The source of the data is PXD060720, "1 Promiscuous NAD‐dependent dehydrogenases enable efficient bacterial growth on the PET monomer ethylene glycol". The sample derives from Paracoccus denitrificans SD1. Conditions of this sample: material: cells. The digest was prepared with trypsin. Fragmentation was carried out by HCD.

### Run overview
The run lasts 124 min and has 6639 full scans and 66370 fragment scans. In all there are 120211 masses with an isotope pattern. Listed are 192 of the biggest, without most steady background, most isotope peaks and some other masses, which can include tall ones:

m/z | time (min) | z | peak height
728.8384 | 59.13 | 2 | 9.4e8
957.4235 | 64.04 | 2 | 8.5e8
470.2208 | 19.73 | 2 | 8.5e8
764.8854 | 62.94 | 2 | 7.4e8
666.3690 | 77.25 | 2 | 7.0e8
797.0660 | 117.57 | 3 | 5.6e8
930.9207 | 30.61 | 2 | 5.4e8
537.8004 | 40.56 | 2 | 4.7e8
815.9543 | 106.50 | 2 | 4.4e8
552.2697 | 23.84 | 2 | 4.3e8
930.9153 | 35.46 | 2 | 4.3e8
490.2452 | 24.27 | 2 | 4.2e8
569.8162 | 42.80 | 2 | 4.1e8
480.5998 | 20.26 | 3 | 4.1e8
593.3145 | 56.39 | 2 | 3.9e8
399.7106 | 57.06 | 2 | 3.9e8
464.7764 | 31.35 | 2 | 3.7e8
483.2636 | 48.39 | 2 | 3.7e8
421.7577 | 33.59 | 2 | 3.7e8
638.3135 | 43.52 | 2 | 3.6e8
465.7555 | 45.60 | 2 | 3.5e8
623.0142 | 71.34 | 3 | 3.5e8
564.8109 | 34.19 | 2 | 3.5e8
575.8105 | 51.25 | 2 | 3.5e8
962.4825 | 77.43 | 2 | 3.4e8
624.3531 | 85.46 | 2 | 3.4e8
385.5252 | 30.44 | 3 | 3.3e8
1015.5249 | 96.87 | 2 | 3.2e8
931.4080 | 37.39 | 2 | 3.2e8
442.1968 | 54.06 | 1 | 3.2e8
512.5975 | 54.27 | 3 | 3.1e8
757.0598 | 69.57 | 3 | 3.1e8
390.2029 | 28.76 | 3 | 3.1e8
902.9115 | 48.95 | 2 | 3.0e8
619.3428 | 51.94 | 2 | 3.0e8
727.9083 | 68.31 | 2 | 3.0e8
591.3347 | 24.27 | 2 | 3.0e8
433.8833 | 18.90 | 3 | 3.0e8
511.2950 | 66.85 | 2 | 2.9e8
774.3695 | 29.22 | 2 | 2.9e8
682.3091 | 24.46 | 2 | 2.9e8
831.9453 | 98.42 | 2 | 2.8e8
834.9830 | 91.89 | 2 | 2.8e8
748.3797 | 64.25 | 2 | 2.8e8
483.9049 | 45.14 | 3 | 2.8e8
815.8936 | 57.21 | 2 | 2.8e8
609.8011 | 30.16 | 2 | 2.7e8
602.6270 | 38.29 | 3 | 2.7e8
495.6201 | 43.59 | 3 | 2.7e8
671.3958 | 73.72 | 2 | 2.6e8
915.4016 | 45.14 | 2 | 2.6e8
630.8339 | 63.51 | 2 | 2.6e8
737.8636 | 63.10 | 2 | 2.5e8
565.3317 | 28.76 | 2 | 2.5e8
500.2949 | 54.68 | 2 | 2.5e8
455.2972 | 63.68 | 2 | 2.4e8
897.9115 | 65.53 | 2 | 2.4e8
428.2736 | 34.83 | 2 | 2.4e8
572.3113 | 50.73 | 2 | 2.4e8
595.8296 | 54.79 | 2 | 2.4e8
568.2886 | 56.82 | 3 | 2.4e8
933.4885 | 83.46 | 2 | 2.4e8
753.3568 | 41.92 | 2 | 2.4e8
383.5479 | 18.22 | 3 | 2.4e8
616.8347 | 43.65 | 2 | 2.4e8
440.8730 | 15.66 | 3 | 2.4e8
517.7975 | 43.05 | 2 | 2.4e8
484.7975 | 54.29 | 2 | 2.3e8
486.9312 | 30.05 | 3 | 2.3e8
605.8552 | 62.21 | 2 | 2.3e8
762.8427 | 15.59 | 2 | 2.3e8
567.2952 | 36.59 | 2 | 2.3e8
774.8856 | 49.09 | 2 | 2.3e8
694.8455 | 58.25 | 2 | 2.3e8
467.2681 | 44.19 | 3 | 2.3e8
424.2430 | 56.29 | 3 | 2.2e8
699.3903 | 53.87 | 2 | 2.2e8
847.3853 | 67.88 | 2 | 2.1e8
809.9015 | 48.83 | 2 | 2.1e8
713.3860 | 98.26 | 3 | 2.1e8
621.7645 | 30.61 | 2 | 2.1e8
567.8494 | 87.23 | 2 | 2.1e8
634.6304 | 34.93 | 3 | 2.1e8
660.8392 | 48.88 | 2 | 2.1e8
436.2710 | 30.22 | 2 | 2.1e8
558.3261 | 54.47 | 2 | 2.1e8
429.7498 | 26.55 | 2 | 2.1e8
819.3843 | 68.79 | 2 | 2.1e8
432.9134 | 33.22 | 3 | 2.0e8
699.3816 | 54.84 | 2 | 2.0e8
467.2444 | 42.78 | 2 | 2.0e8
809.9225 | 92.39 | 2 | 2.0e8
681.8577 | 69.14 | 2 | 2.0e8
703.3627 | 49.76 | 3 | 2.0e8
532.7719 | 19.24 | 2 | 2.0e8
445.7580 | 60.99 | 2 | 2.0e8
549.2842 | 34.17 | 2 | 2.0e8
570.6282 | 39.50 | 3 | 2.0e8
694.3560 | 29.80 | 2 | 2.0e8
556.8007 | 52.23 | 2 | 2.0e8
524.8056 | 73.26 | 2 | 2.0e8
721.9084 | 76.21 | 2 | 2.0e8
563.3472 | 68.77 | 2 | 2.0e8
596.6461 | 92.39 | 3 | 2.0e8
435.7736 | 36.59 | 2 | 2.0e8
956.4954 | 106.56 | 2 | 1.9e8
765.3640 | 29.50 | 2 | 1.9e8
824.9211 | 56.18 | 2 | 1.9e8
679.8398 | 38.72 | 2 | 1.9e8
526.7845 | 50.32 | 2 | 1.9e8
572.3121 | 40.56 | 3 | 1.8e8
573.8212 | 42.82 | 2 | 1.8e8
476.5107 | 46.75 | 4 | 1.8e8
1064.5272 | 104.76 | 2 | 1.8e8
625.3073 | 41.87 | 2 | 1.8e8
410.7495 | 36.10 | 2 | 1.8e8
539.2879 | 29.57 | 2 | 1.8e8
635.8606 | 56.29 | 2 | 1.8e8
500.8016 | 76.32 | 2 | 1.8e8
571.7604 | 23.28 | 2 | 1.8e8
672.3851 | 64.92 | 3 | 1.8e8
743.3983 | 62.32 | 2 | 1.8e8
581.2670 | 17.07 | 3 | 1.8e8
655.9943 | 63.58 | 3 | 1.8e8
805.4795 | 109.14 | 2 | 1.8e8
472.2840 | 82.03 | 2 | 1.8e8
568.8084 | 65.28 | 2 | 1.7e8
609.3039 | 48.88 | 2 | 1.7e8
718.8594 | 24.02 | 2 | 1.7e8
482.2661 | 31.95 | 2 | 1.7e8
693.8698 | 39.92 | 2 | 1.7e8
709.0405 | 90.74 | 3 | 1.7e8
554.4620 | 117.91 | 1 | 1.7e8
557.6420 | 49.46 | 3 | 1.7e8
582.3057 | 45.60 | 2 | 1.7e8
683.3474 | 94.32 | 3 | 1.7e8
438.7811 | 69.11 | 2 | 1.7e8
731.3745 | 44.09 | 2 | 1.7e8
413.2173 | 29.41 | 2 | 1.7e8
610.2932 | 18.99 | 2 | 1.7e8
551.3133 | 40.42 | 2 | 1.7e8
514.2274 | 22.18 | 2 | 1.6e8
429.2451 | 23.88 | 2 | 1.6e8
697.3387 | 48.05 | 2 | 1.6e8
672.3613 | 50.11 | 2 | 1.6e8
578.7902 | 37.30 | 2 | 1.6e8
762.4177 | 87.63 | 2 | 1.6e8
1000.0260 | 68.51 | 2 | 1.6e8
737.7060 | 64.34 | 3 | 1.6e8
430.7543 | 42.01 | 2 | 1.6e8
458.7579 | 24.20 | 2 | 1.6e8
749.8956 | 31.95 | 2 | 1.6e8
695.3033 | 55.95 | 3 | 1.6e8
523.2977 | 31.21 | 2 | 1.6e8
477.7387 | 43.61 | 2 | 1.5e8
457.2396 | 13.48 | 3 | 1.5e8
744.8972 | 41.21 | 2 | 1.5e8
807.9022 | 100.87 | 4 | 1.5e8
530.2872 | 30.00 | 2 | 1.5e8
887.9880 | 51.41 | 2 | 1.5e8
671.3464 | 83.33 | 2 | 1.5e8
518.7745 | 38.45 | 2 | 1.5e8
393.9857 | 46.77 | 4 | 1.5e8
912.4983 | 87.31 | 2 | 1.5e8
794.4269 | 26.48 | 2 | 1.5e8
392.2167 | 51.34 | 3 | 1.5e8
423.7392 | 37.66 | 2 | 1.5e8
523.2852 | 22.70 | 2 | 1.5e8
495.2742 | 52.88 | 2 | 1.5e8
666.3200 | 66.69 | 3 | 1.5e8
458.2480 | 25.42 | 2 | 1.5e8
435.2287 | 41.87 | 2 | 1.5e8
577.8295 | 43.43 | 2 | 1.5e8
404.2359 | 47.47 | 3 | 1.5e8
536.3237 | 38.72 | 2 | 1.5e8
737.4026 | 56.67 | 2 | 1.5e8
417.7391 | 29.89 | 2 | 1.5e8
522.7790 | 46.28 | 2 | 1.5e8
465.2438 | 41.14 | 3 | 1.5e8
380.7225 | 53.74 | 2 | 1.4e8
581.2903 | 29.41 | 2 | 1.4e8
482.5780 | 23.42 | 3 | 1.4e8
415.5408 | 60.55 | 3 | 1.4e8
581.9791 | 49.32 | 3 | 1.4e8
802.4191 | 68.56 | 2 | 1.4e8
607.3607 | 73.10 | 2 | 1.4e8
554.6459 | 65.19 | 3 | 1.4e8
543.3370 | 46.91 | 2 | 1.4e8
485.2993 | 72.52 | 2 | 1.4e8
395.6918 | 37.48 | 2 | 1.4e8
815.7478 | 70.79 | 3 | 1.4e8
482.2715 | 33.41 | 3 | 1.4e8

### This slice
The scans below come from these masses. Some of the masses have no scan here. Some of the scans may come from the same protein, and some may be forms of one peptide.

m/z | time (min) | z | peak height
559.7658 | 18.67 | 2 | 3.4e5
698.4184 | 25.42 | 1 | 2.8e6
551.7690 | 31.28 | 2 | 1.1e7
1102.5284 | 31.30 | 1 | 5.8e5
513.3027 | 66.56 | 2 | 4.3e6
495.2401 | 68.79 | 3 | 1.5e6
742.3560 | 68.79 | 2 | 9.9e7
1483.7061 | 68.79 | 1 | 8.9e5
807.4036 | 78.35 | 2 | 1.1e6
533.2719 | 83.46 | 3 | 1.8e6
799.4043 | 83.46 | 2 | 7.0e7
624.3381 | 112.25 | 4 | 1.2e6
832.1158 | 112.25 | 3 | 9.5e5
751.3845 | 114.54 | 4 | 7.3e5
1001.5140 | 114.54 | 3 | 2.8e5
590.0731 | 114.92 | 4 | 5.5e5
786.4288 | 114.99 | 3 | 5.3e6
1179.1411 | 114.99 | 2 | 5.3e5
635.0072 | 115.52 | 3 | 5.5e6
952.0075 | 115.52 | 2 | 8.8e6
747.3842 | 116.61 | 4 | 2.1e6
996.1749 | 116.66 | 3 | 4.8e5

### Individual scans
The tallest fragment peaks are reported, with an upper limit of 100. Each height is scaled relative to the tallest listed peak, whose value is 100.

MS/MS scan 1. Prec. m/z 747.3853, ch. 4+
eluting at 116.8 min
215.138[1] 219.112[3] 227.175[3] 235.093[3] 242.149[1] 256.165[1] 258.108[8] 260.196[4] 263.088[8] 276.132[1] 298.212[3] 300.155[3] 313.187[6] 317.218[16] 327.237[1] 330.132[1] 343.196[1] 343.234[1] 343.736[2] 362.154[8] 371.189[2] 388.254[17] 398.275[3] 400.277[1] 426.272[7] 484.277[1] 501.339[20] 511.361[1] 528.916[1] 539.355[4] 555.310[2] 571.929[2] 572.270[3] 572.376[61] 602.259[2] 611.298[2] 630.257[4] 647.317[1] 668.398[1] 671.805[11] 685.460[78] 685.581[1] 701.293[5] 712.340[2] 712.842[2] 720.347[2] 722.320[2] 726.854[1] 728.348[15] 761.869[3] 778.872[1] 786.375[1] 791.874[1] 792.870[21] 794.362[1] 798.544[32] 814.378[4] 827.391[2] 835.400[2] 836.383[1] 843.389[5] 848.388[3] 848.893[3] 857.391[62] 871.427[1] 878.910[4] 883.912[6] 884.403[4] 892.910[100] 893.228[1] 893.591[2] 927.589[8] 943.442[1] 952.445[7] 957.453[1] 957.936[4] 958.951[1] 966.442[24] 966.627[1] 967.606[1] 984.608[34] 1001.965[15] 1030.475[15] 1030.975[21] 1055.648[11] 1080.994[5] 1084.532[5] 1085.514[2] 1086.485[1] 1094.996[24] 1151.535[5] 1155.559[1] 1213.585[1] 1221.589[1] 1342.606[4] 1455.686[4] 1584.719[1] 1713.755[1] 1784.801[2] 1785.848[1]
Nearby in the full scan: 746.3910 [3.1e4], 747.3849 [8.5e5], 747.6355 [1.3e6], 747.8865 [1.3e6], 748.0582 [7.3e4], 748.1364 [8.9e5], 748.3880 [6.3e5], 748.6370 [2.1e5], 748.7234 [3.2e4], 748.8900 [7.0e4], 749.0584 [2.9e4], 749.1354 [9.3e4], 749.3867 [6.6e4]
Ranked matches:
  MMVMHAINREEIEEAFAGEIIALAGLK (0.99)
Protein: Elongation factor G (fusA, A1B023)
Assignments: 892.910 = b15++ | 685.460 = y7+ | 857.391 = b14++ | 572.376 = y6+ | 984.608 = y10+ | 798.544 = y8+ | 1094.996 = b19++ | 966.442 = b16++ | 1030.975 = b18++ isotope | 792.870 = b13++ | 501.339 = y5+ | 388.254 = y4+ | 317.218 = y3+ | 1001.965 = b17++ | 1030.475 = b18++ | 728.348 = b12++ | 1055.648 = y11+ | 671.805 = b11++ | 362.154 = b3+ | 927.589 = y9+ | 258.108 = internal AGE | 263.088 = b2+ | 883.912 = b15-H2O++ | 313.187 = internal ALAG | 701.293 = b6+ | 1151.535 = b20++ | 1084.532 = b9+ | 1455.686 = b12+ | 884.403 = b15-NH3++ | 957.936 = b16-NH3++ | 630.257 = b5+ | 1342.606 = b11+ | 814.378 = b7+ | 260.196 = y2+ | 848.893 = b14-H2O++ isotope | 227.175 = internal II | 300.155 = internal GEI | 235.093 = a2+ | 298.212 = internal IIA | 219.112 = internal AF | 848.388 = b14-H2O++ | 602.259 = a5+ | 1784.801 = b15+ | 571.929 = b14+++ | 343.234 = y7++ | 242.149 = internal LAG | 1086.485 = b19-NH3++ | 1584.719 = b13+ | 276.132 = internal FAG | 256.165 = internal ALA | 528.916 = b13+++ | 330.132 = internal EEA

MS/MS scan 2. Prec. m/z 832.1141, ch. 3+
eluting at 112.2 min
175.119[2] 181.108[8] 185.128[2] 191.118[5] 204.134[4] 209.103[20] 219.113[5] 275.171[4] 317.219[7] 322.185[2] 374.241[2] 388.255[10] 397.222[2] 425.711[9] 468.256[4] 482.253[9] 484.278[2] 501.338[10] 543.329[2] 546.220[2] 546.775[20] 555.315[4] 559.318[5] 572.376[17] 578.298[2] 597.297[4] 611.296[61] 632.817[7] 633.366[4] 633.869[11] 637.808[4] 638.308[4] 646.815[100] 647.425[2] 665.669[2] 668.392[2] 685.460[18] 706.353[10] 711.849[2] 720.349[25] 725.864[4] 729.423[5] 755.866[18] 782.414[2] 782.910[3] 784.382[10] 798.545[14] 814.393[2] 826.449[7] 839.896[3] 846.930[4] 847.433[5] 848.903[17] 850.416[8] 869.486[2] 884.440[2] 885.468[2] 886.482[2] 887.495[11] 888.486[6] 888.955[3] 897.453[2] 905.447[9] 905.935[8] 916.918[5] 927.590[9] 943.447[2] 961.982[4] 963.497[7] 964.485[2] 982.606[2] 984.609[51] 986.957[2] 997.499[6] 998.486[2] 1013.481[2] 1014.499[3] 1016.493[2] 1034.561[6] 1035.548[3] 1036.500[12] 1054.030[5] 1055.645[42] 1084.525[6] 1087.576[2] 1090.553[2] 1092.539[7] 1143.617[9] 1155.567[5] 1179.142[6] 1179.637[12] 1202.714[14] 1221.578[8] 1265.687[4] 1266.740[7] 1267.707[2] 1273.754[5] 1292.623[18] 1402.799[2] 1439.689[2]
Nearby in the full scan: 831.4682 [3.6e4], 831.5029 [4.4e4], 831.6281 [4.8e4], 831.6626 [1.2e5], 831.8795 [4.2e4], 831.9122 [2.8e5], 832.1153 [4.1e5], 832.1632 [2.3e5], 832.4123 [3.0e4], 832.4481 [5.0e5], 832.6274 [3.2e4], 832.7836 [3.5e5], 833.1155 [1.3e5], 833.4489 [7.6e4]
Relative to scan 1, the neutral mass is about 492.19 Da lighter. Recurring here: that scan's y4+, y5+, y6+, y7+, y8+, y9+, y10+ and y11+. Shifted by that mass, divided by the ion's charge: that scan's b6+ to 209.103 (b2+ here), b7+ to 322.185 (b3+ here), b11+ to 850.416 (b7+ here), b11++ to 425.711 (b7++ here), b12+ to 963.497 (b8+ here).
Ranked matches:
  HAINREEIEEAFAGEIIALAGLK (0.99)
Protein: Elongation factor G (fusA, A1B023)
Assignments: 646.815 = b11++ | 611.296 = b10++ | 984.609 = y10+ | 1055.645 = y11+ | 720.349 = b12++ | 209.103 = b2+ | 546.775 = b9++ | 755.866 = b13++ | 685.460 = y7+ | 1292.623 = b11+ | 848.903 = b15++ | 572.376 = y6+ | 798.545 = y8+ | 1202.714 = y12+ | 1179.637 = y22++ isotope | 388.255 = y4+ | 784.382 = b14++ | 501.338 = y5+ | 482.253 = b8++ | 1143.617 = y21++ | 425.711 = b7++ | 927.590 = y9+ | 905.447 = b16++ | 1221.578 = b10+ | 181.108 = a2+ | 850.416 = b7+ | 317.219 = y3+ | 1092.539 = b9+ | 963.497 = b8+ | 1179.142 = y22++ | 997.499 = b18++ | 191.118 = internal AF-CO | 219.113 = internal AF | 1273.754 = y13+ | 961.982 = b17++ | 638.308 = b11-NH3++ | 637.808 = b11-H2O++ | 839.896 = b15-H2O++ | 1402.799 = y14+ | 1439.689 = b12+ | 322.185 = b3+ | 185.128 = internal AI

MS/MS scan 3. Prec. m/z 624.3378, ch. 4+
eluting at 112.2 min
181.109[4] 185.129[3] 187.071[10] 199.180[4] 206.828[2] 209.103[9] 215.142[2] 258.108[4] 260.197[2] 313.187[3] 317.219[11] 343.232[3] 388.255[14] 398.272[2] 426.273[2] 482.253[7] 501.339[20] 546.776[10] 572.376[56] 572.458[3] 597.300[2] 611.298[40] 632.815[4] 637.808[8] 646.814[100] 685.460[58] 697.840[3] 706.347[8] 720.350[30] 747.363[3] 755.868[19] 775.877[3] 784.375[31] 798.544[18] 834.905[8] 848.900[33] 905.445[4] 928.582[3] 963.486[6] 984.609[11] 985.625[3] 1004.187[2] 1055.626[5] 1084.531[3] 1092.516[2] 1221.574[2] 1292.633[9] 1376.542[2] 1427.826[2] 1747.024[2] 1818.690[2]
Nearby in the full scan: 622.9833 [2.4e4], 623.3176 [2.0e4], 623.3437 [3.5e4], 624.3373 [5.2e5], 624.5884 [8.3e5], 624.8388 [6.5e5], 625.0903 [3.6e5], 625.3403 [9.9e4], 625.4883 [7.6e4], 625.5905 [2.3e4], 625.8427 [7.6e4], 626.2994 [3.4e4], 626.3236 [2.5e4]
The same neutral mass as scan 2, at another charge and at about the same time. Recurring here: that scan's b16++, y3+, y4+, y5+, y6+, y7+, y8+ and y10+.
Ranked matches:
  HAINREEIEEAFAGEIIALAGLK (0.99)
Protein: Elongation factor G (fusA, A1B023)
Assignments: 646.814 = b11++ | 685.460 = y7+ | 572.376 = y6+ | 611.298 = b10++ | 848.900 = b15++ | 784.375 = b14++ | 720.350 = b12++ | 501.339 = y5+ | 755.868 = b13++ | 798.544 = y8+ | 388.255 = y4+ | 984.609 = y10+ | 317.219 = y3+ | 187.071 = internal GE | 546.776 = b9++ | 1292.633 = b11+ | 209.103 = b2+ | 637.808 = b11-H2O++ | 482.253 = b8++ | 905.445 = b16++ | 258.108 = internal AGE | 181.109 = a2+ | 747.363 = b13-NH3++ | 313.187 = internal ALAG | 343.232 = y7++ | 185.129 = internal AI | 1221.574 = b10+ | 260.197 = y2+

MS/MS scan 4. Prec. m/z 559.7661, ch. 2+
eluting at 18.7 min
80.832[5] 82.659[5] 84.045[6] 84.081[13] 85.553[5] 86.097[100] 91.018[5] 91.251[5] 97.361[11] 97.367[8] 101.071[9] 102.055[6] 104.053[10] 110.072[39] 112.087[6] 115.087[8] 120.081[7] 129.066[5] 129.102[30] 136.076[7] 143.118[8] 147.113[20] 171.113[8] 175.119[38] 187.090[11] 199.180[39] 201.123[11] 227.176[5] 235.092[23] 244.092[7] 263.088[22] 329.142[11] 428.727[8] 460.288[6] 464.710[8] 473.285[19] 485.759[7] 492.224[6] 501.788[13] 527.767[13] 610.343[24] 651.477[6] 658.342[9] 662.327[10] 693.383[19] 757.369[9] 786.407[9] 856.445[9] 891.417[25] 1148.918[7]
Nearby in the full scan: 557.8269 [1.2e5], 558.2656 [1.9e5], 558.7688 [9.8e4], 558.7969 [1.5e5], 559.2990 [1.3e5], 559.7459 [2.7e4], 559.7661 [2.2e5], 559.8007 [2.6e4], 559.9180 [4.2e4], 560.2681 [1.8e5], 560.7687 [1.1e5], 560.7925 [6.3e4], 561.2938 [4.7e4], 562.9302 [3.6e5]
Ranked matches:
  MMVM[Oxidation]HAINR (0.99)
Protein: Elongation factor G (fusA, A1B023)
Assignments: 86.097 = imm(L/I) | 110.072 = imm(H) | 175.119 = y1+ | 610.343 = y5+ | 235.092 = a2+ | 263.088 = b2+ | 693.383 = y6-CH4SO+ | 473.285 = y4+ | 527.767 = prec-CH4SO++ | 104.053 = imm(M) | 856.445 = y7+ | 757.369 = y6+ | 428.727 = y7++ | 112.087 = imm(R-NH3)

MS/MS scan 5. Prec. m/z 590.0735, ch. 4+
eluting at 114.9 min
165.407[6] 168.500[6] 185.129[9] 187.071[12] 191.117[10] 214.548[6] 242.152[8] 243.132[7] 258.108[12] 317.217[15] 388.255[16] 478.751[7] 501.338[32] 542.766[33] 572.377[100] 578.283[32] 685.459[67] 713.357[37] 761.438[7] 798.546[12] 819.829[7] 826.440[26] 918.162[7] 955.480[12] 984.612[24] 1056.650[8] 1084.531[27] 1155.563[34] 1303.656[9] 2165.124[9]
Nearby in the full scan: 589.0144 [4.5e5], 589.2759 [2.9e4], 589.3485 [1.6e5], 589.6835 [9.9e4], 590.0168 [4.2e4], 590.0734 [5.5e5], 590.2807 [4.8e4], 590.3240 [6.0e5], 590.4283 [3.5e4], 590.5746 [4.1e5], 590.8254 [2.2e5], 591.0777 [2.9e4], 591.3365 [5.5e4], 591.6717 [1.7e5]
Compared with scan 2, this peptide measures about 137.06 Da lighter. Recurring here: scan 2's y3+, y4+, y5+, y6+, y7+, y8+ and y10+. Shifted by that mass: that scan's b3+ to 185.129 (b2+ here), b7+ to 713.357 (b6+ here), b8+ to 826.440 (b7+ here), b9+ to 955.480 (b8+ here), b10+ to 1084.531 (b9+ here).
Ranked matches:
  AINREEIEEAFAGEIIALAGLK (0.99)
Protein: Elongation factor G (fusA, A1B023)
Assignments: 572.377 = y6+ | 685.459 = y7+ | 713.357 = b6+ | 1155.563 = b10+ | 542.766 = b9++ | 501.338 = y5+ | 578.283 = b10++ | 1084.531 = b9+ | 826.440 = b7+ | 984.612 = y10+ | 388.255 = y4+ | 317.217 = y3+ | 258.108 = internal AGE | 798.546 = y8+ | 955.480 = b8+ | 187.071 = internal GE | 185.129 = b2+ | 242.152 = internal LAG | 243.132 = internal EI

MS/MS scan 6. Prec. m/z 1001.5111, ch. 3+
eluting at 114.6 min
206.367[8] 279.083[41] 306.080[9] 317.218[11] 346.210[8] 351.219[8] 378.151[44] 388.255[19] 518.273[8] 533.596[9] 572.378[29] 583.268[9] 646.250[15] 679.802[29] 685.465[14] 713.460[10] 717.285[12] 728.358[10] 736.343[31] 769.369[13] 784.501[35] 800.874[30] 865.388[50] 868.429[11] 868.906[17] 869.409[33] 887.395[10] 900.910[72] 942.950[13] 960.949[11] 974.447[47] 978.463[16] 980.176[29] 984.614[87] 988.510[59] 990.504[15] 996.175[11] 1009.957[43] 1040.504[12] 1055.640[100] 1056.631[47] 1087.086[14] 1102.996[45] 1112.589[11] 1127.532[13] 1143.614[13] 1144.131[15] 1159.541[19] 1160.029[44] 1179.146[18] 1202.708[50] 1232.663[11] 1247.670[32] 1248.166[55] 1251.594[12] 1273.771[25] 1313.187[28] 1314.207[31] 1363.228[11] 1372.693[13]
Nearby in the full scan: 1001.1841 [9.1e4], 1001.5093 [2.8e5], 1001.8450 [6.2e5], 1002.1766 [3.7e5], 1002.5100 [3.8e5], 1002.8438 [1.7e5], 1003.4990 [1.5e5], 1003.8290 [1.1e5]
Against scan 1, this peptide measures about 16.00 Da heavier. Shared peaks include scan 1's y3+, y4+, y6+, y7+, y10+ and y11+. Shifted by that mass, divided by the ion's charge: scan 1's b2+ to 279.083, b3+ to 378.151, b5+ to 646.250, b6+ to 717.285, b11++ to 679.802.
Ranked matches:
  MM[Oxidation]VMHAINREEIEEAFAGEIIALAGLK (0.55)
  M[Oxidation]MVMHAINREEIEEAFAGEIIALAGLK (0.40)
The doubt is over which residue is modified.
Protein: Elongation factor G (fusA, A1B023)
Assignments under the best match: 1055.640 = y11+ | 984.614 = y10+ | 900.910 = b15++ | 1248.166 = y23++ isotope | 1202.708 = y12+ | 865.388 = b14++ | 974.447 = b16++ | 1102.996 = b19++ | 378.151 = b3+ | 1009.957 = b17++ | 279.083 = b2+ | 1247.670 = y23++ | 736.343 = b12++ | 800.874 = b13++ | 572.378 = y6+ | 679.802 = b11++ | 980.176 = prec-CH4SO+++ | 1313.187 = y24++ | 1273.771 = y13+ | 388.255 = y4+ | 1159.541 = b20++ | 1179.146 = y22++ | 646.250 = b5+ | 1087.086 = y20++ | 685.465 = y7+ | 1143.614 = y21++ | 717.285 = b6+ | 1251.594 = b22++ | 317.218 = y3+

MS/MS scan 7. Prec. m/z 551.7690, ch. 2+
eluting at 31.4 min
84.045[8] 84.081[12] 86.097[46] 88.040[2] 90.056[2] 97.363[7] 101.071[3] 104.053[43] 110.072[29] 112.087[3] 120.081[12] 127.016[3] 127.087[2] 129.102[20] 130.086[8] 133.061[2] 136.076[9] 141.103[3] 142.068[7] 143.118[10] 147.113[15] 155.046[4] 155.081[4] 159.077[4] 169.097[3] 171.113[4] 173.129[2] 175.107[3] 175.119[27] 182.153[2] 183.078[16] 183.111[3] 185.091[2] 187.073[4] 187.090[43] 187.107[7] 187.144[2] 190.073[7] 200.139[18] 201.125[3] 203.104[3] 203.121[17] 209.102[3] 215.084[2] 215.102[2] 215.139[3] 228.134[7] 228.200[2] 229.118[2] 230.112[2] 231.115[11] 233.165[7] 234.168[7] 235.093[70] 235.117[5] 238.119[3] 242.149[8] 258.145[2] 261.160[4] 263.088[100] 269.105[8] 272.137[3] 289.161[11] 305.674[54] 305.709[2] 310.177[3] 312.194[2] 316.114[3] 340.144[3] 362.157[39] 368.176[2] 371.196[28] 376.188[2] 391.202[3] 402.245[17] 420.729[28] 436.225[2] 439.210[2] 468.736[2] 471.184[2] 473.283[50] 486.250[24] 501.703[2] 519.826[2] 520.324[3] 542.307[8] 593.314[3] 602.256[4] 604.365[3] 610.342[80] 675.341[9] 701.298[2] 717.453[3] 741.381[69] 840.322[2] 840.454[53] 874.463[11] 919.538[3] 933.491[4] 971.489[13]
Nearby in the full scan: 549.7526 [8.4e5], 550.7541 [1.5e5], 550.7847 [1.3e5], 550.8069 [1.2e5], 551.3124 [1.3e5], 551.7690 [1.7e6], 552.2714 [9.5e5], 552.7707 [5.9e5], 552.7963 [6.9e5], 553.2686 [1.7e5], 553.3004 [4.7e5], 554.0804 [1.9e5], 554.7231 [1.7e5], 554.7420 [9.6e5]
Relative to scan 4, this peptide measures about 15.99 Da lighter. Shared peaks include that scan's b2+, y1+, y4+ and y5+. Moved by the same mass, divided by the ion's charge: that scan's y6+ to 741.381, y7+ to 840.454, y7++ to 420.729.
Ranked matches:
  MMVMHAINR (0.99)
Protein: Elongation factor G (fusA, A1B023)
Assignments: 263.088 = b2+ | 610.342 = y5+ | 235.093 = a2+ | 741.381 = y6+ | 305.674 = y5++ | 840.454 = y7+ | 473.283 = y4+ | 86.097 = imm(L/I) | 104.053 = imm(M) | 362.157 = b3+ | 110.072 = imm(H) | 420.729 = y7++ | 371.196 = y6++ | 175.119 = y1+ | 486.250 = y8++ | 200.139 = internal IN-CO | 203.121 = internal MV-CO | 402.245 = y3+ | 971.489 = y8+ | 231.115 = internal MV | 289.161 = y2+ | 269.105 = internal MH | 228.134 = internal IN | 340.144 = internal MHA | 209.102 = internal HA | 593.314 = y5-NH3+ | 272.137 = y2-NH3+ | 112.087 = imm(R-NH3) | 701.298 = b6+ | 368.176 = internal VMH | 439.210 = internal VMHA

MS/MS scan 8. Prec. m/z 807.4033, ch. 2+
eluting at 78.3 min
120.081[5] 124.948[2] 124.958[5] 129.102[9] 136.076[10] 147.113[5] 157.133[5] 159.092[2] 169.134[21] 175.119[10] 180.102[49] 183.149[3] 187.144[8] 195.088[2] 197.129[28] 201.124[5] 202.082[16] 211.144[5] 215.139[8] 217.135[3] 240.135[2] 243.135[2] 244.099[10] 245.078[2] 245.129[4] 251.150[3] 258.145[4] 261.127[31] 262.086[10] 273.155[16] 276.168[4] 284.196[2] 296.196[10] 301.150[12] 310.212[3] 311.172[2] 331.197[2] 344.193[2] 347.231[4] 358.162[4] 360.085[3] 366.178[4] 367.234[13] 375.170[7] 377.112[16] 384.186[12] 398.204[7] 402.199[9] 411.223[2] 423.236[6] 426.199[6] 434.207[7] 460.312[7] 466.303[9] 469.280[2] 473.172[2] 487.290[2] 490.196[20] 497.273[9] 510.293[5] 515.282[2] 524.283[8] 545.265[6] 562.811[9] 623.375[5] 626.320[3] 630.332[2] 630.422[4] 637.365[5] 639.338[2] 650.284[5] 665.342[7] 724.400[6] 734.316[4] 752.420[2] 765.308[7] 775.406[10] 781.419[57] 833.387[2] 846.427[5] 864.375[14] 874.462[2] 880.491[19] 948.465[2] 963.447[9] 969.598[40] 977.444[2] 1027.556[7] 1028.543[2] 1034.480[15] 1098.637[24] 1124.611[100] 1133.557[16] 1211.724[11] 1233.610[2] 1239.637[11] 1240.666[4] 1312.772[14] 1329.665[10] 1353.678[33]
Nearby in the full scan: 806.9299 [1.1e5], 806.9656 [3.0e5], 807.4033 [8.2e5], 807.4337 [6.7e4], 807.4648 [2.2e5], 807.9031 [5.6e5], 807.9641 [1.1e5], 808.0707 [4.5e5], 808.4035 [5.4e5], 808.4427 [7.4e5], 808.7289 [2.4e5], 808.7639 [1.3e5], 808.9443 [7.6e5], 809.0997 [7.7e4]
Ranked matches:
  IM[Oxidation]NDPFVGSLTFTR (0.99)
Protein: Elongation factor G (fusA, A1B023)
Assignments: 1124.611 = y10+ | 781.419 = y7+ | 1353.678 = y12+ | 261.127 = b2+ | 197.129 = b2-CH4SO+ | 490.196 = b4+ | 880.491 = y8+ | 377.112 = internal M[Oxidation]ND | 1239.637 = y11+ | 175.119 = y1+ | 775.406 = prec-CH4SO++ | 562.811 = y10++ | 524.283 = y4+ | 1027.556 = y9+ | 375.170 = b3+ | 426.199 = b4-CH4SO+ | 724.400 = y6+ | 423.236 = y3+ | 120.081 = imm(F) | 637.365 = y5+ | 734.316 = b6+ | 276.168 = y2+ | 258.145 = internal GSL | 240.135 = internal GSL-H2O | 977.444 = b9+ | 833.387 = b7+ | 311.172 = b3-CH4SO+ | 473.172 = b4-NH3+
Probable second peptide in the scan: SGGVTIEPEIAVITVK (2+), giving 147.113 = y1+ | 202.082 = b3+ | 301.150 = b4+ | 347.231 = y3+ | 402.199 = b5+ | 460.312 = y4+ | 515.282 = b6+ | 630.422 = y6+ | 969.598 = y9+ | 1098.637 = y10+ | 1211.724 = y11+ | 1312.772 = y12+

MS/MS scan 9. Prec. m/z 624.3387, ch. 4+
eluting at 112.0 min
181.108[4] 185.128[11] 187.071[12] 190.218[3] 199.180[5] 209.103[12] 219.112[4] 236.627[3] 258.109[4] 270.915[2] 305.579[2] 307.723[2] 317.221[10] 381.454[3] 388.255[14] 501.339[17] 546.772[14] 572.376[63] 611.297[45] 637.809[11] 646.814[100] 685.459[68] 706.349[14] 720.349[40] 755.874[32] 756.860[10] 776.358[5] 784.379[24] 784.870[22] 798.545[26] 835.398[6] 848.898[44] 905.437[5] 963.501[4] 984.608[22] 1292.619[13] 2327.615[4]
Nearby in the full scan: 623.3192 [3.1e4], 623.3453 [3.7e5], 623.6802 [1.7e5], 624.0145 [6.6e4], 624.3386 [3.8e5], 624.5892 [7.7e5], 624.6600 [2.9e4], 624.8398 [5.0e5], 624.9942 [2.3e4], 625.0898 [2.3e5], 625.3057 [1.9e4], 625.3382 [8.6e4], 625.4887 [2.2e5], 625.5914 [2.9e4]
The same precursor as scan 3 and at about the same time. Shared peaks include scan 3's b16++, y3+, y4+, y5+, y6+, y7+, y8+ and y10+.
Ranked matches:
  HAINREEIEEAFAGEIIALAGLK (0.99)
Protein: Elongation factor G (fusA, A1B023)
Assignments: 646.814 = b11++ | 685.459 = y7+ | 572.376 = y6+ | 611.297 = b10++ | 848.898 = b15++ | 720.349 = b12++ | 755.874 = b13++ | 798.545 = y8+ | 784.379 = b14++ | 984.608 = y10+ | 501.339 = y5+ | 546.772 = b9++ | 388.255 = y4+ | 1292.619 = b11+ | 209.103 = b2+ | 187.071 = internal GE | 185.128 = internal AI | 637.809 = b11-H2O++ | 317.221 = y3+ | 905.437 = b16++ | 258.109 = internal AGE | 219.112 = internal AF | 963.501 = b8+ | 181.108 = a2+

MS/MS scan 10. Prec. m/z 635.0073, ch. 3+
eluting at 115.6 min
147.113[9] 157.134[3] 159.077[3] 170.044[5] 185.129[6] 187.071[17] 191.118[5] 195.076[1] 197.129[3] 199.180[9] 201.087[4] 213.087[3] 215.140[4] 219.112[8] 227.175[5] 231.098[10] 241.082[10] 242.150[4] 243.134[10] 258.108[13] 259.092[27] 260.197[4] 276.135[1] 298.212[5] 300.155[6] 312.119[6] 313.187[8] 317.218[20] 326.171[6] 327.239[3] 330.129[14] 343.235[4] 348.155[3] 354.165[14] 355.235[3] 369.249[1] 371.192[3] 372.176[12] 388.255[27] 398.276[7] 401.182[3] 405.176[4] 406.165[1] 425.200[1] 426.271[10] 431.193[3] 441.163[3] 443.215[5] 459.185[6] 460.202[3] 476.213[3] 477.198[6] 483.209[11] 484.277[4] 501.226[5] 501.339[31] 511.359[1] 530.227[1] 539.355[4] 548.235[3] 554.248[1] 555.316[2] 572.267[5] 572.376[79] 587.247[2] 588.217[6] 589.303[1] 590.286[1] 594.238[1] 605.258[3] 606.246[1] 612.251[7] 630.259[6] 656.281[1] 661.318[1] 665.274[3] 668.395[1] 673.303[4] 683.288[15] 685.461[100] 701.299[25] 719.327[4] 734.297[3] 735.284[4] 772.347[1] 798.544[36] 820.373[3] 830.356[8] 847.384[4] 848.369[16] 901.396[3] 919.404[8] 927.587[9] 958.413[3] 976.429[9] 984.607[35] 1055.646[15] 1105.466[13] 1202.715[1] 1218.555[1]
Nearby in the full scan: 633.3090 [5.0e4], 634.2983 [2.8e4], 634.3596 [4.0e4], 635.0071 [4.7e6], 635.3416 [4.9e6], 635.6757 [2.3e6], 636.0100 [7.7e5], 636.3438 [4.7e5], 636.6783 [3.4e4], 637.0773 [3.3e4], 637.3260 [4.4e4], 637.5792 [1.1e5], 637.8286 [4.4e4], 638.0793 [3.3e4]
Relative to scan 5, this peptide measures about 454.26 Da lighter. Recurring here: scan 5's y3+, y4+, y5+, y6+, y7+, y8+ and y10+. Moved by the same mass: that scan's b6+ to 259.092 (b2+ here), b7+ to 372.176 (b3+ here), b9+ to 630.259 (b5+ here), b10+ to 701.299 (b6+ here).
Ranked matches:
  EEIEEAFAGEIIALAGLK (0.99)
Protein: Elongation factor G (fusA, A1B023)
Assignments: 685.461 = y7+ | 572.376 = y6+ | 798.544 = y8+ | 984.607 = y10+ | 501.339 = y5+ | 388.255 = y4+ | 259.092 = b2+ | 701.299 = b6+ | 317.218 = y3+ | 187.071 = internal GE | 848.369 = b7+ | 683.288 = b6-H2O+ | 1055.646 = y11+ | 330.129 = internal EEA | 354.165 = b3-H2O+ | 258.108 = internal AGE | 1105.466 = b10+ | 372.176 = b3+ | 483.209 = b4-H2O+ | 241.082 = b2-H2O+ | 243.134 = internal EI | 231.098 = a2+ | 199.180 = internal II-CO | 927.587 = y9+ | 976.429 = b9+ | 147.113 = y1+ | 919.404 = b8+ | 830.356 = b7-H2O+ | 219.112 = internal AF | 313.187 = internal ALAG | 612.251 = b5-H2O+ | 630.259 = b5+ | 312.119 = internal EEA-H2O | 185.129 = internal IA | 477.198 = internal EEAF | 300.155 = internal GEI | 191.118 = internal AF-CO | 443.215 = internal IEEA | 298.212 = internal IIA | 227.175 = internal II | 215.140 = internal EI-CO | 201.087 = internal EA | 260.197 = y2+ | 673.303 = a6+ | 405.176 = internal FAGE | 242.150 = internal LAG | 343.235 = y7++ | 371.192 = internal AGEI | 355.235 = internal LAGL | 958.413 = b9-H2O+ | 159.077 = internal GE-CO | 157.134 = internal IA-CO | 348.155 = internal EAF | 901.396 = b8-H2O+ | 820.373 = a7+ | 1218.555 = b11+ | 369.249 = internal IALA | 276.135 = internal FAG | 1202.715 = y12+

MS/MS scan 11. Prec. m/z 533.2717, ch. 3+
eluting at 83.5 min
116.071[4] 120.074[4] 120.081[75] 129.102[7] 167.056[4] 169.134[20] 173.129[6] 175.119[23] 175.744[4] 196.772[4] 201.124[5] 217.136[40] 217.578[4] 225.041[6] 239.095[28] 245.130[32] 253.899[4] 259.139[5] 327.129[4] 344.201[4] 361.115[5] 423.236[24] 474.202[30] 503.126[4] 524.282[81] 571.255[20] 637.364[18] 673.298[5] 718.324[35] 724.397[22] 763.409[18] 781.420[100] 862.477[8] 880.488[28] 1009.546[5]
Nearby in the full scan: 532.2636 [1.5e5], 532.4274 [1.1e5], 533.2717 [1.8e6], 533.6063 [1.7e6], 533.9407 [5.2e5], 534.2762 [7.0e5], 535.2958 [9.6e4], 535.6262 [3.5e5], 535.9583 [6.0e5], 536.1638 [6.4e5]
Compared with scan 8, this peptide measures about 16.00 Da lighter. Shared peaks include scan 8's y1+, y3+, y4+, y5+, y6+, y7+ and y8+. Shifted by that mass: scan 8's b2+ to 245.130, b4+ to 474.202, b6+ to 718.324.
Ranked matches:
  IMNDPFVGSLTFTR (0.99)
Protein: Elongation factor G (fusA, A1B023)
Assignments: 781.420 = y7+ | 524.282 = y4+ | 120.081 = imm(F) | 217.136 = a2+ | 718.324 = b6+ | 245.130 = b2+ | 474.202 = b4+ | 880.488 = y8+ | 423.236 = y3+ | 175.119 = y1+ | 724.397 = y6+ | 571.255 = b5+ | 637.364 = y5+ | 763.409 = y7-H2O+ | 862.477 = y8-H2O+ | 173.129 = internal SL-CO | 1009.546 = y9-H2O+ | 361.115 = internal MND | 259.139 = y2-NH3+ | 201.124 = internal SL | 327.129 = internal NDP

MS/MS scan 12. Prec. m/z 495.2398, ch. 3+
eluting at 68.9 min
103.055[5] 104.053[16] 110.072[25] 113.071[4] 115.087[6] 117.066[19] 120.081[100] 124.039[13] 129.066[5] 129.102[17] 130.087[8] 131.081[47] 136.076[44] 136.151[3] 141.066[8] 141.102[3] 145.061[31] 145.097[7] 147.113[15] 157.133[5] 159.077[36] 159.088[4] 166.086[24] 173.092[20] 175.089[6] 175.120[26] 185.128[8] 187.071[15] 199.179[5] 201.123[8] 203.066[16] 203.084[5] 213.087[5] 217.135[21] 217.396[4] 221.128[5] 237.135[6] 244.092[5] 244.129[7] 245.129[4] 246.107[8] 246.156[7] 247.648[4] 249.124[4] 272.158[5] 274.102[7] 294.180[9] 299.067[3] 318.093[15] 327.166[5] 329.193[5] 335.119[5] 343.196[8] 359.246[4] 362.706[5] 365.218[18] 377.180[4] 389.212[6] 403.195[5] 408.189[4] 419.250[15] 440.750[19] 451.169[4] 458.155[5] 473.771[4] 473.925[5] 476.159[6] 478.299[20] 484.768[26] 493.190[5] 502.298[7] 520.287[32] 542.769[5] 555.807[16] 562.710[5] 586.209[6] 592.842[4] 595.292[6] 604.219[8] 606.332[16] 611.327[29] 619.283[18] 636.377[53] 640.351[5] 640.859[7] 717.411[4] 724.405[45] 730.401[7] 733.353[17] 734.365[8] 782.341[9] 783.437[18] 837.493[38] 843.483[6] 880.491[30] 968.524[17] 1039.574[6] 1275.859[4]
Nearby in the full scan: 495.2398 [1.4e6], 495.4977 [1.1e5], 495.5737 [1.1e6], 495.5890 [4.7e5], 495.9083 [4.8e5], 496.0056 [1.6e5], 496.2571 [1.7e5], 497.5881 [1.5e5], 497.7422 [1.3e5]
Ranked matches:
  SASDDQPFSALAFK (0.99)
Protein: Elongation factor G (fusA, A1B023)
Assignments: 120.081 = imm(F) | 636.377 = y6+ | 131.081 = a2+ | 159.077 = b2+ | 880.491 = y8+ | 478.299 = y4+ | 440.750 = y8++ | 365.218 = y3+ | 783.437 = y7+ | 129.102 = y1-H2O+ | 318.093 = internal SDD | 147.113 = y1+ | 294.180 = y2+ | 604.219 = b6+ | 343.196 = internal SALA | 246.107 = b3+ | 141.066 = b2-H2O+ | 130.087 = y1-NH3+ | 274.102 = internal ASD | 476.159 = b5+ | 586.209 = b6-H2O+ | 403.195 = internal PFSA | 458.155 = b5-H2O+ | 272.158 = internal SAL

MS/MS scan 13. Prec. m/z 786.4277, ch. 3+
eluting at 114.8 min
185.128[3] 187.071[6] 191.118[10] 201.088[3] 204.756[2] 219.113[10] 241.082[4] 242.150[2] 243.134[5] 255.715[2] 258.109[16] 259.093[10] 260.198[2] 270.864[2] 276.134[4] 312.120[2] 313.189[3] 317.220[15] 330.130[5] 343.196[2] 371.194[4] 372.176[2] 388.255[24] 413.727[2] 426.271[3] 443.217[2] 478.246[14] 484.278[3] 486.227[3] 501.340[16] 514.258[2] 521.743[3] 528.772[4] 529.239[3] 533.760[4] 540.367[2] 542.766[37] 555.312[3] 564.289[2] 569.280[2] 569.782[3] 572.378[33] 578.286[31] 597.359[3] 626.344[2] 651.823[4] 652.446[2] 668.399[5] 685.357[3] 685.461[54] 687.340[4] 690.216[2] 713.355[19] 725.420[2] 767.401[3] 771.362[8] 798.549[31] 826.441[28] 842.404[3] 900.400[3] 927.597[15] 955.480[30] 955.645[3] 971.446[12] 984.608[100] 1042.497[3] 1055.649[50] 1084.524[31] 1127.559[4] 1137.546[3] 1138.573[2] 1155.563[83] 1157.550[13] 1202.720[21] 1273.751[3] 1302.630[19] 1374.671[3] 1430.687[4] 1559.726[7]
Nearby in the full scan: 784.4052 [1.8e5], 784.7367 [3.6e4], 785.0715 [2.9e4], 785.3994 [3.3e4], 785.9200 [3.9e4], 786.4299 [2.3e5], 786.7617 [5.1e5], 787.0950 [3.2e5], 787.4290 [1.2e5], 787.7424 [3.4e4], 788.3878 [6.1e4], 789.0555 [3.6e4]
Same neutral mass as scan 5, at another charge and at about the same time. Recurring here: that scan's b10++, y3+, y4+, y5+, y6+, y7+, y8+ and y10+.
Ranked matches:
  AINREEIEEAFAGEIIALAGLK (0.99)
Protein: Elongation factor G (fusA, A1B023)
Assignments: 984.608 = y10+ | 1155.563 = b10+ | 685.461 = y7+ | 1055.649 = y11+ | 542.766 = b9++ | 572.378 = y6+ | 1084.524 = b9+ | 578.286 = b10++ | 798.549 = y8+ | 955.480 = b8+ | 826.441 = b7+ | 388.255 = y4+ | 1202.720 = y12+ | 713.355 = b6+ | 1302.630 = b11+ | 501.340 = y5+ | 258.109 = internal AGE | 317.220 = y3+ | 927.597 = y9+ | 478.246 = b8++ | 191.118 = internal AF-CO | 219.113 = internal AF | 259.093 = internal EE | 771.362 = b14-H2O++ | 1559.726 = b14+ | 187.071 = internal GE | 330.130 = internal EEA | 243.134 = internal EI | 651.823 = b11++ | 533.760 = b9-H2O++ | 241.082 = internal EE-H2O | 276.134 = internal FAG | 1430.687 = b13+ | 687.340 = b12++ | 371.194 = internal AGEI | 1273.751 = y13+ | 569.782 = b10-NH3++ | 201.088 = internal EA | 185.128 = b2+ | 313.189 = internal ALAG | 1137.546 = b10-H2O+ | 529.239 = internal NREE | 312.120 = internal EEA-H2O | 260.198 = y2+ | 443.217 = internal IEEA | 569.280 = b10-H2O++ | 413.727 = b7++ | 372.176 = internal EEI | 242.150 = internal LAG

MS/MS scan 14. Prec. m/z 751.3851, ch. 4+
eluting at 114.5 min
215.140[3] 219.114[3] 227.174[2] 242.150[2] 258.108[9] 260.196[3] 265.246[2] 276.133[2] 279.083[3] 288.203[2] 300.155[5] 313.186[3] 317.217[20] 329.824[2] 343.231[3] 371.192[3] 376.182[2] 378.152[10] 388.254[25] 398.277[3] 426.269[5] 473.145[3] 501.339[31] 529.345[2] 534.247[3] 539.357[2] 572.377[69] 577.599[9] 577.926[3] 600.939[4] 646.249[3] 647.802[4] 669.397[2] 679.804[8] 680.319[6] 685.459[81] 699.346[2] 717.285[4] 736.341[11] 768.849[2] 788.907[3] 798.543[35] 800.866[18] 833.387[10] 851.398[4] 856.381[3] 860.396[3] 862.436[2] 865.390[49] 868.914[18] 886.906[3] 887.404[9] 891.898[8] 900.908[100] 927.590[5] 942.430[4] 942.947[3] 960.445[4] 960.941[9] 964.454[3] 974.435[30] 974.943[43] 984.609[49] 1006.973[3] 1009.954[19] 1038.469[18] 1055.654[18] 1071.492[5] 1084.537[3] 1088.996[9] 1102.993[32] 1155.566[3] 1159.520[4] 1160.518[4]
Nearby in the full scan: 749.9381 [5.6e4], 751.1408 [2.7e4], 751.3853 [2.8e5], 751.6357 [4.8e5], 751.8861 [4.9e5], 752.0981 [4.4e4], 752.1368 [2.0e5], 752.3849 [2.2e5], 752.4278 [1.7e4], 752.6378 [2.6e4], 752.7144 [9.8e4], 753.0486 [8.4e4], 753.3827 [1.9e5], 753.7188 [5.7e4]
Against scan 1, this peptide measures about 16.00 Da heavier. Recurring here: scan 1's y5+, y6+, y7+, y7++, y8+, y9+, y10+ and y11+. Shifted by that mass, divided by the ion's charge: scan 1's b2+ to 279.083, b3+ to 378.152, b5+ to 646.249, b6+ to 717.285, b11++ to 679.804.
Ranked matches:
  MM[Oxidation]VMHAINREEIEEAFAGEIIALAGLK (0.60)
  M[Oxidation]MVMHAINREEIEEAFAGEIIALAGLK (0.40)
The doubt is over which residue is modified.
Protein: Elongation factor G (fusA, A1B023)
Assignments under the best match: 900.908 = b15++ | 685.459 = y7+ | 572.377 = y6+ | 865.390 = b14++ | 984.609 = y10+ | 974.943 = b16++ isotope | 798.543 = y8+ | 1102.993 = b19++ | 501.339 = y5+ | 974.435 = b16++ | 388.254 = y4+ | 317.217 = y3+ | 1009.954 = b17++ | 1055.654 = y11+ | 1038.469 = b18++ | 800.866 = b13++ | 736.341 = b12++ | 378.152 = b3+ | 258.108 = internal AGE | 679.804 = b11++ | 891.898 = b15-H2O++ | 927.590 = y9+ | 300.155 = internal GEI | 717.285 = b6+ | 1159.520 = b20++ | 600.939 = b15+++ | 856.381 = b14-H2O++ | 279.083 = b2+ | 313.186 = internal ALAG | 646.249 = b5+ | 219.114 = internal AF | 371.192 = internal AGEI | 534.247 = b13+++ | 343.231 = y7++ | 260.196 = y2+ | 227.174 = internal II | 242.150 = internal LAG | 276.133 = internal FAG

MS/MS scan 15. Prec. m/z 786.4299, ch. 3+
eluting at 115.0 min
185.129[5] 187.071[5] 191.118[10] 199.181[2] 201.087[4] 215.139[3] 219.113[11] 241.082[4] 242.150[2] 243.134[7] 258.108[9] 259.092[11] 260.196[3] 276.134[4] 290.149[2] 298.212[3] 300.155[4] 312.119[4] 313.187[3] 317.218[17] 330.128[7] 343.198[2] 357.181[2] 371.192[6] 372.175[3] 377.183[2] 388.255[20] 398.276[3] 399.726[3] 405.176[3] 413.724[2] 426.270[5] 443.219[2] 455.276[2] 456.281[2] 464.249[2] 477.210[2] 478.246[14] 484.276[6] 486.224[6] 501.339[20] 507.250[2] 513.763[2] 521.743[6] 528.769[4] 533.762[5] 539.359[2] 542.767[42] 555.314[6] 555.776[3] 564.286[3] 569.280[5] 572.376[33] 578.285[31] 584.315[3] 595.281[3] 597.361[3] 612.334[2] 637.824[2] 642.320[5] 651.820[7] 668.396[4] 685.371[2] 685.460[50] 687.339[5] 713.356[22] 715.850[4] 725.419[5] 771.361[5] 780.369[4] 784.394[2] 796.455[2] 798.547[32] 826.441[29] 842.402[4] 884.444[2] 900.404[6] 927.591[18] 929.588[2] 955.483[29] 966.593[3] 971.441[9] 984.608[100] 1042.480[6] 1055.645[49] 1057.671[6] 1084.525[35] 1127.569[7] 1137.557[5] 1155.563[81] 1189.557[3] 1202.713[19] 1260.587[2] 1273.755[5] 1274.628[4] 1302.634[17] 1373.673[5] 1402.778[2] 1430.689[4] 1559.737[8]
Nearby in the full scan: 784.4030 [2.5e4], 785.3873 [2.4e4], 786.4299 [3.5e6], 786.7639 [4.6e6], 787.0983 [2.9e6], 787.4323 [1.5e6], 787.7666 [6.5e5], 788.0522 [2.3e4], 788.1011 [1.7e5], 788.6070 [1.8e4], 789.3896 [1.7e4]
The same neutral mass as scan 5, in a different charge state and at about the same time. The peaks in common include scan 5's b10++, y3+, y4+, y5+, y6+, y7+, y8+ and y10+.
Ranked matches:
  AINREEIEEAFAGEIIALAGLK (0.99)
Protein: Elongation factor G (fusA, A1B023)
Assignments: 984.608 = y10+ | 1155.563 = b10+ | 685.460 = y7+ | 1055.645 = y11+ | 542.767 = b9++ | 1084.525 = b9+ | 572.376 = y6+ | 798.547 = y8+ | 578.285 = b10++ | 826.441 = b7+ | 955.483 = b8+ | 713.356 = b6+ | 388.255 = y4+ | 501.339 = y5+ | 1202.713 = y12+ | 927.591 = y9+ | 317.218 = y3+ | 1302.634 = b11+ | 478.246 = b8++ | 219.113 = internal AF | 259.092 = internal EE | 191.118 = internal AF-CO | 258.108 = internal AGE | 1559.737 = b14+ | 330.128 = internal EEA | 651.820 = b11++ | 1127.569 = a10+ | 243.134 = internal EI | 371.192 = internal AGEI | 185.129 = b2+ | 687.339 = b12++ | 1137.557 = b10-H2O+ | 533.762 = b9-H2O++ | 569.280 = b10-H2O++ | 771.361 = b14-H2O++ | 1373.673 = b12+ | 1273.755 = y13+ | 187.071 = internal GE | 715.850 = b13++ | 300.155 = internal GEI | 1274.628 = a11+ | 241.082 = internal EE-H2O | 780.369 = b14++ | 312.119 = internal EEA-H2O | 201.087 = internal EA | 1430.689 = b13+ | 276.134 = internal FAG | 372.175 = internal EEI | 405.176 = internal FAGE | 966.593 = y10-H2O+ | 215.139 = internal EI-CO | 584.315 = b5+ | 313.187 = internal ALAG | 260.196 = y2+ | 298.212 = internal IIA | 413.724 = b7++ | 357.181 = b6++ | 455.276 = b4+ | 290.149 = internal AFA | 884.444 = b16-H2O++ | 242.150 = internal LAG

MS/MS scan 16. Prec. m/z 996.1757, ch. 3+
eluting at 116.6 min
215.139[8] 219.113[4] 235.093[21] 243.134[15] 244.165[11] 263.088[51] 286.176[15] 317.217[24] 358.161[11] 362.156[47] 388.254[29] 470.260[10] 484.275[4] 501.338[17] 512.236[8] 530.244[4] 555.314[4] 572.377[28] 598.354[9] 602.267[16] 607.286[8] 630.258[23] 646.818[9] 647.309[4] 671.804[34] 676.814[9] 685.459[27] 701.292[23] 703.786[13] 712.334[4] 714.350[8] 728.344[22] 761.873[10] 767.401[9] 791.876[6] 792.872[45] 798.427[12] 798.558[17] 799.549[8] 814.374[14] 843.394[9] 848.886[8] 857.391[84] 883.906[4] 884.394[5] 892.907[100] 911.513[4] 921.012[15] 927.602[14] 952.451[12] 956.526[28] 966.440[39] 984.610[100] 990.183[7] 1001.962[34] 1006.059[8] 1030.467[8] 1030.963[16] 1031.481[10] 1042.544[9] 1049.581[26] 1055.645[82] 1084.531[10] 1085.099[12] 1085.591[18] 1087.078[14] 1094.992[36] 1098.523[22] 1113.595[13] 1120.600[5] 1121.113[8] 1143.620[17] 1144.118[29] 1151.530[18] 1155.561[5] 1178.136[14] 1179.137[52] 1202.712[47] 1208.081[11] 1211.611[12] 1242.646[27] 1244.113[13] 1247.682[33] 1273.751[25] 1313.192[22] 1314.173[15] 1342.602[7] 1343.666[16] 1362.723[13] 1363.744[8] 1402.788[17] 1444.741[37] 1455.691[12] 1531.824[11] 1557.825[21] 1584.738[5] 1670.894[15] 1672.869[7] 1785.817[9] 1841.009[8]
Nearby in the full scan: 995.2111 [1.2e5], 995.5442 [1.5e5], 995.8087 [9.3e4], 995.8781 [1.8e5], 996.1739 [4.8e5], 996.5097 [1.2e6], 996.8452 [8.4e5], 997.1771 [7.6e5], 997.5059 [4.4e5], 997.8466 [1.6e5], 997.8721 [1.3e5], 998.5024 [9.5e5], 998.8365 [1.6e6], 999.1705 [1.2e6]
Same neutral mass as scan 1, in a different charge state and at about the same time. Shared peaks include scan 1's b20++, y3+, y4+, y5+, y6+, y7+, y10+ and y11+.
Ranked matches:
  MMVMHAINREEIEEAFAGEIIALAGLK (0.99)
Protein: Elongation factor G (fusA, A1B023)
Assignments: 892.907 = b15++ | 984.610 = y10+ | 857.391 = b14++ | 1055.645 = y11+ | 1179.137 = y22++ | 263.088 = b2+ | 1202.712 = y12+ | 362.156 = b3+ | 792.872 = b13++ | 966.440 = b16++ | 1094.992 = b19++ | 1001.962 = b17++ | 671.804 = b11++ | 1247.682 = y23++ | 388.254 = y4+ | 1144.118 = y21++ isotope | 572.377 = y6+ | 685.459 = y7+ | 1273.751 = y13+ | 317.217 = y3+ | 701.292 = b6+ | 630.258 = b5+ | 728.344 = b12++ | 1313.192 = y24++ | 235.093 = a2+ | 1151.530 = b20++ | 501.338 = y5+ | 1143.620 = y21++ | 1402.788 = y14+ | 1030.963 = b18++ isotope | 243.134 = internal EI | 814.374 = b7+ | 1087.078 = y20++ | 1362.723 = y25++ | 1455.691 = b12+ | 1531.824 = y15+ | 1208.081 = b21++ | 1084.531 = b9+ | 607.286 = b10++ | 848.886 = b14-NH3++ | 1030.467 = b18++ | 215.139 = internal EI-CO | 990.183 = prec-H2O+++ | 1342.602 = b11+ | 1584.738 = b13+ | 884.394 = b15-NH3++ | 883.906 = b15-H2O++ | 219.113 = internal AF

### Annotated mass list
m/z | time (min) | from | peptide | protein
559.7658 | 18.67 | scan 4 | MMVM[Oxidation]HAINR | fusA
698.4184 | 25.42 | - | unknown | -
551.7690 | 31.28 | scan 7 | MMVMHAINR | fusA
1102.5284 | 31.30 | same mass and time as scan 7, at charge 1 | MMVMHAINR | fusA
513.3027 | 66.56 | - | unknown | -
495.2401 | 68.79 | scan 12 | SASDDQPFSALAFK | fusA
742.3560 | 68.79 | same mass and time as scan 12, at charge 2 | SASDDQPFSALAFK | fusA
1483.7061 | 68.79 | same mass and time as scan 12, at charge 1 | SASDDQPFSALAFK | fusA
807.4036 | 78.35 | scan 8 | IM[Oxidation]NDPFVGSLTFTR | fusA
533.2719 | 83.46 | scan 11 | IMNDPFVGSLTFTR | fusA
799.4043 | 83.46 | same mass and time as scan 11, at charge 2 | IMNDPFVGSLTFTR | fusA
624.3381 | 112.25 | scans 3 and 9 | HAINREEIEEAFAGEIIALAGLK | fusA
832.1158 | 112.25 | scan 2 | HAINREEIEEAFAGEIIALAGLK | fusA
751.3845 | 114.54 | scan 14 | MM[Oxidation]VMHAINREEIEEAFAGEIIALAGLK (site uncertain) | fusA
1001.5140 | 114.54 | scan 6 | MM[Oxidation]VMHAINREEIEEAFAGEIIALAGLK (site uncertain) | fusA
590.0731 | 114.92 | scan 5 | AINREEIEEAFAGEIIALAGLK | fusA
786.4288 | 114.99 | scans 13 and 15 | AINREEIEEAFAGEIIALAGLK | fusA
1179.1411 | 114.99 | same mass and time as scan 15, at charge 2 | AINREEIEEAFAGEIIALAGLK | fusA
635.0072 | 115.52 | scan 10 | EEIEEAFAGEIIALAGLK | fusA
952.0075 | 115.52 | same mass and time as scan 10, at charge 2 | EEIEEAFAGEIIALAGLK | fusA
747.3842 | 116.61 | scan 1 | MMVMHAINREEIEEAFAGEIIALAGLK | fusA
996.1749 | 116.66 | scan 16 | MMVMHAINREEIEEAFAGEIIALAGLK | fusA

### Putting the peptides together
- Scans 1, 2, 3, 4, 5, 6, 7, 8, 9, 10, 11, 12, 13, 14, 15 and 16: 7 peptides of Elongation factor G (fusA, A1B023). These scans cover residues 318-345 and 371-397 of its 707 residues.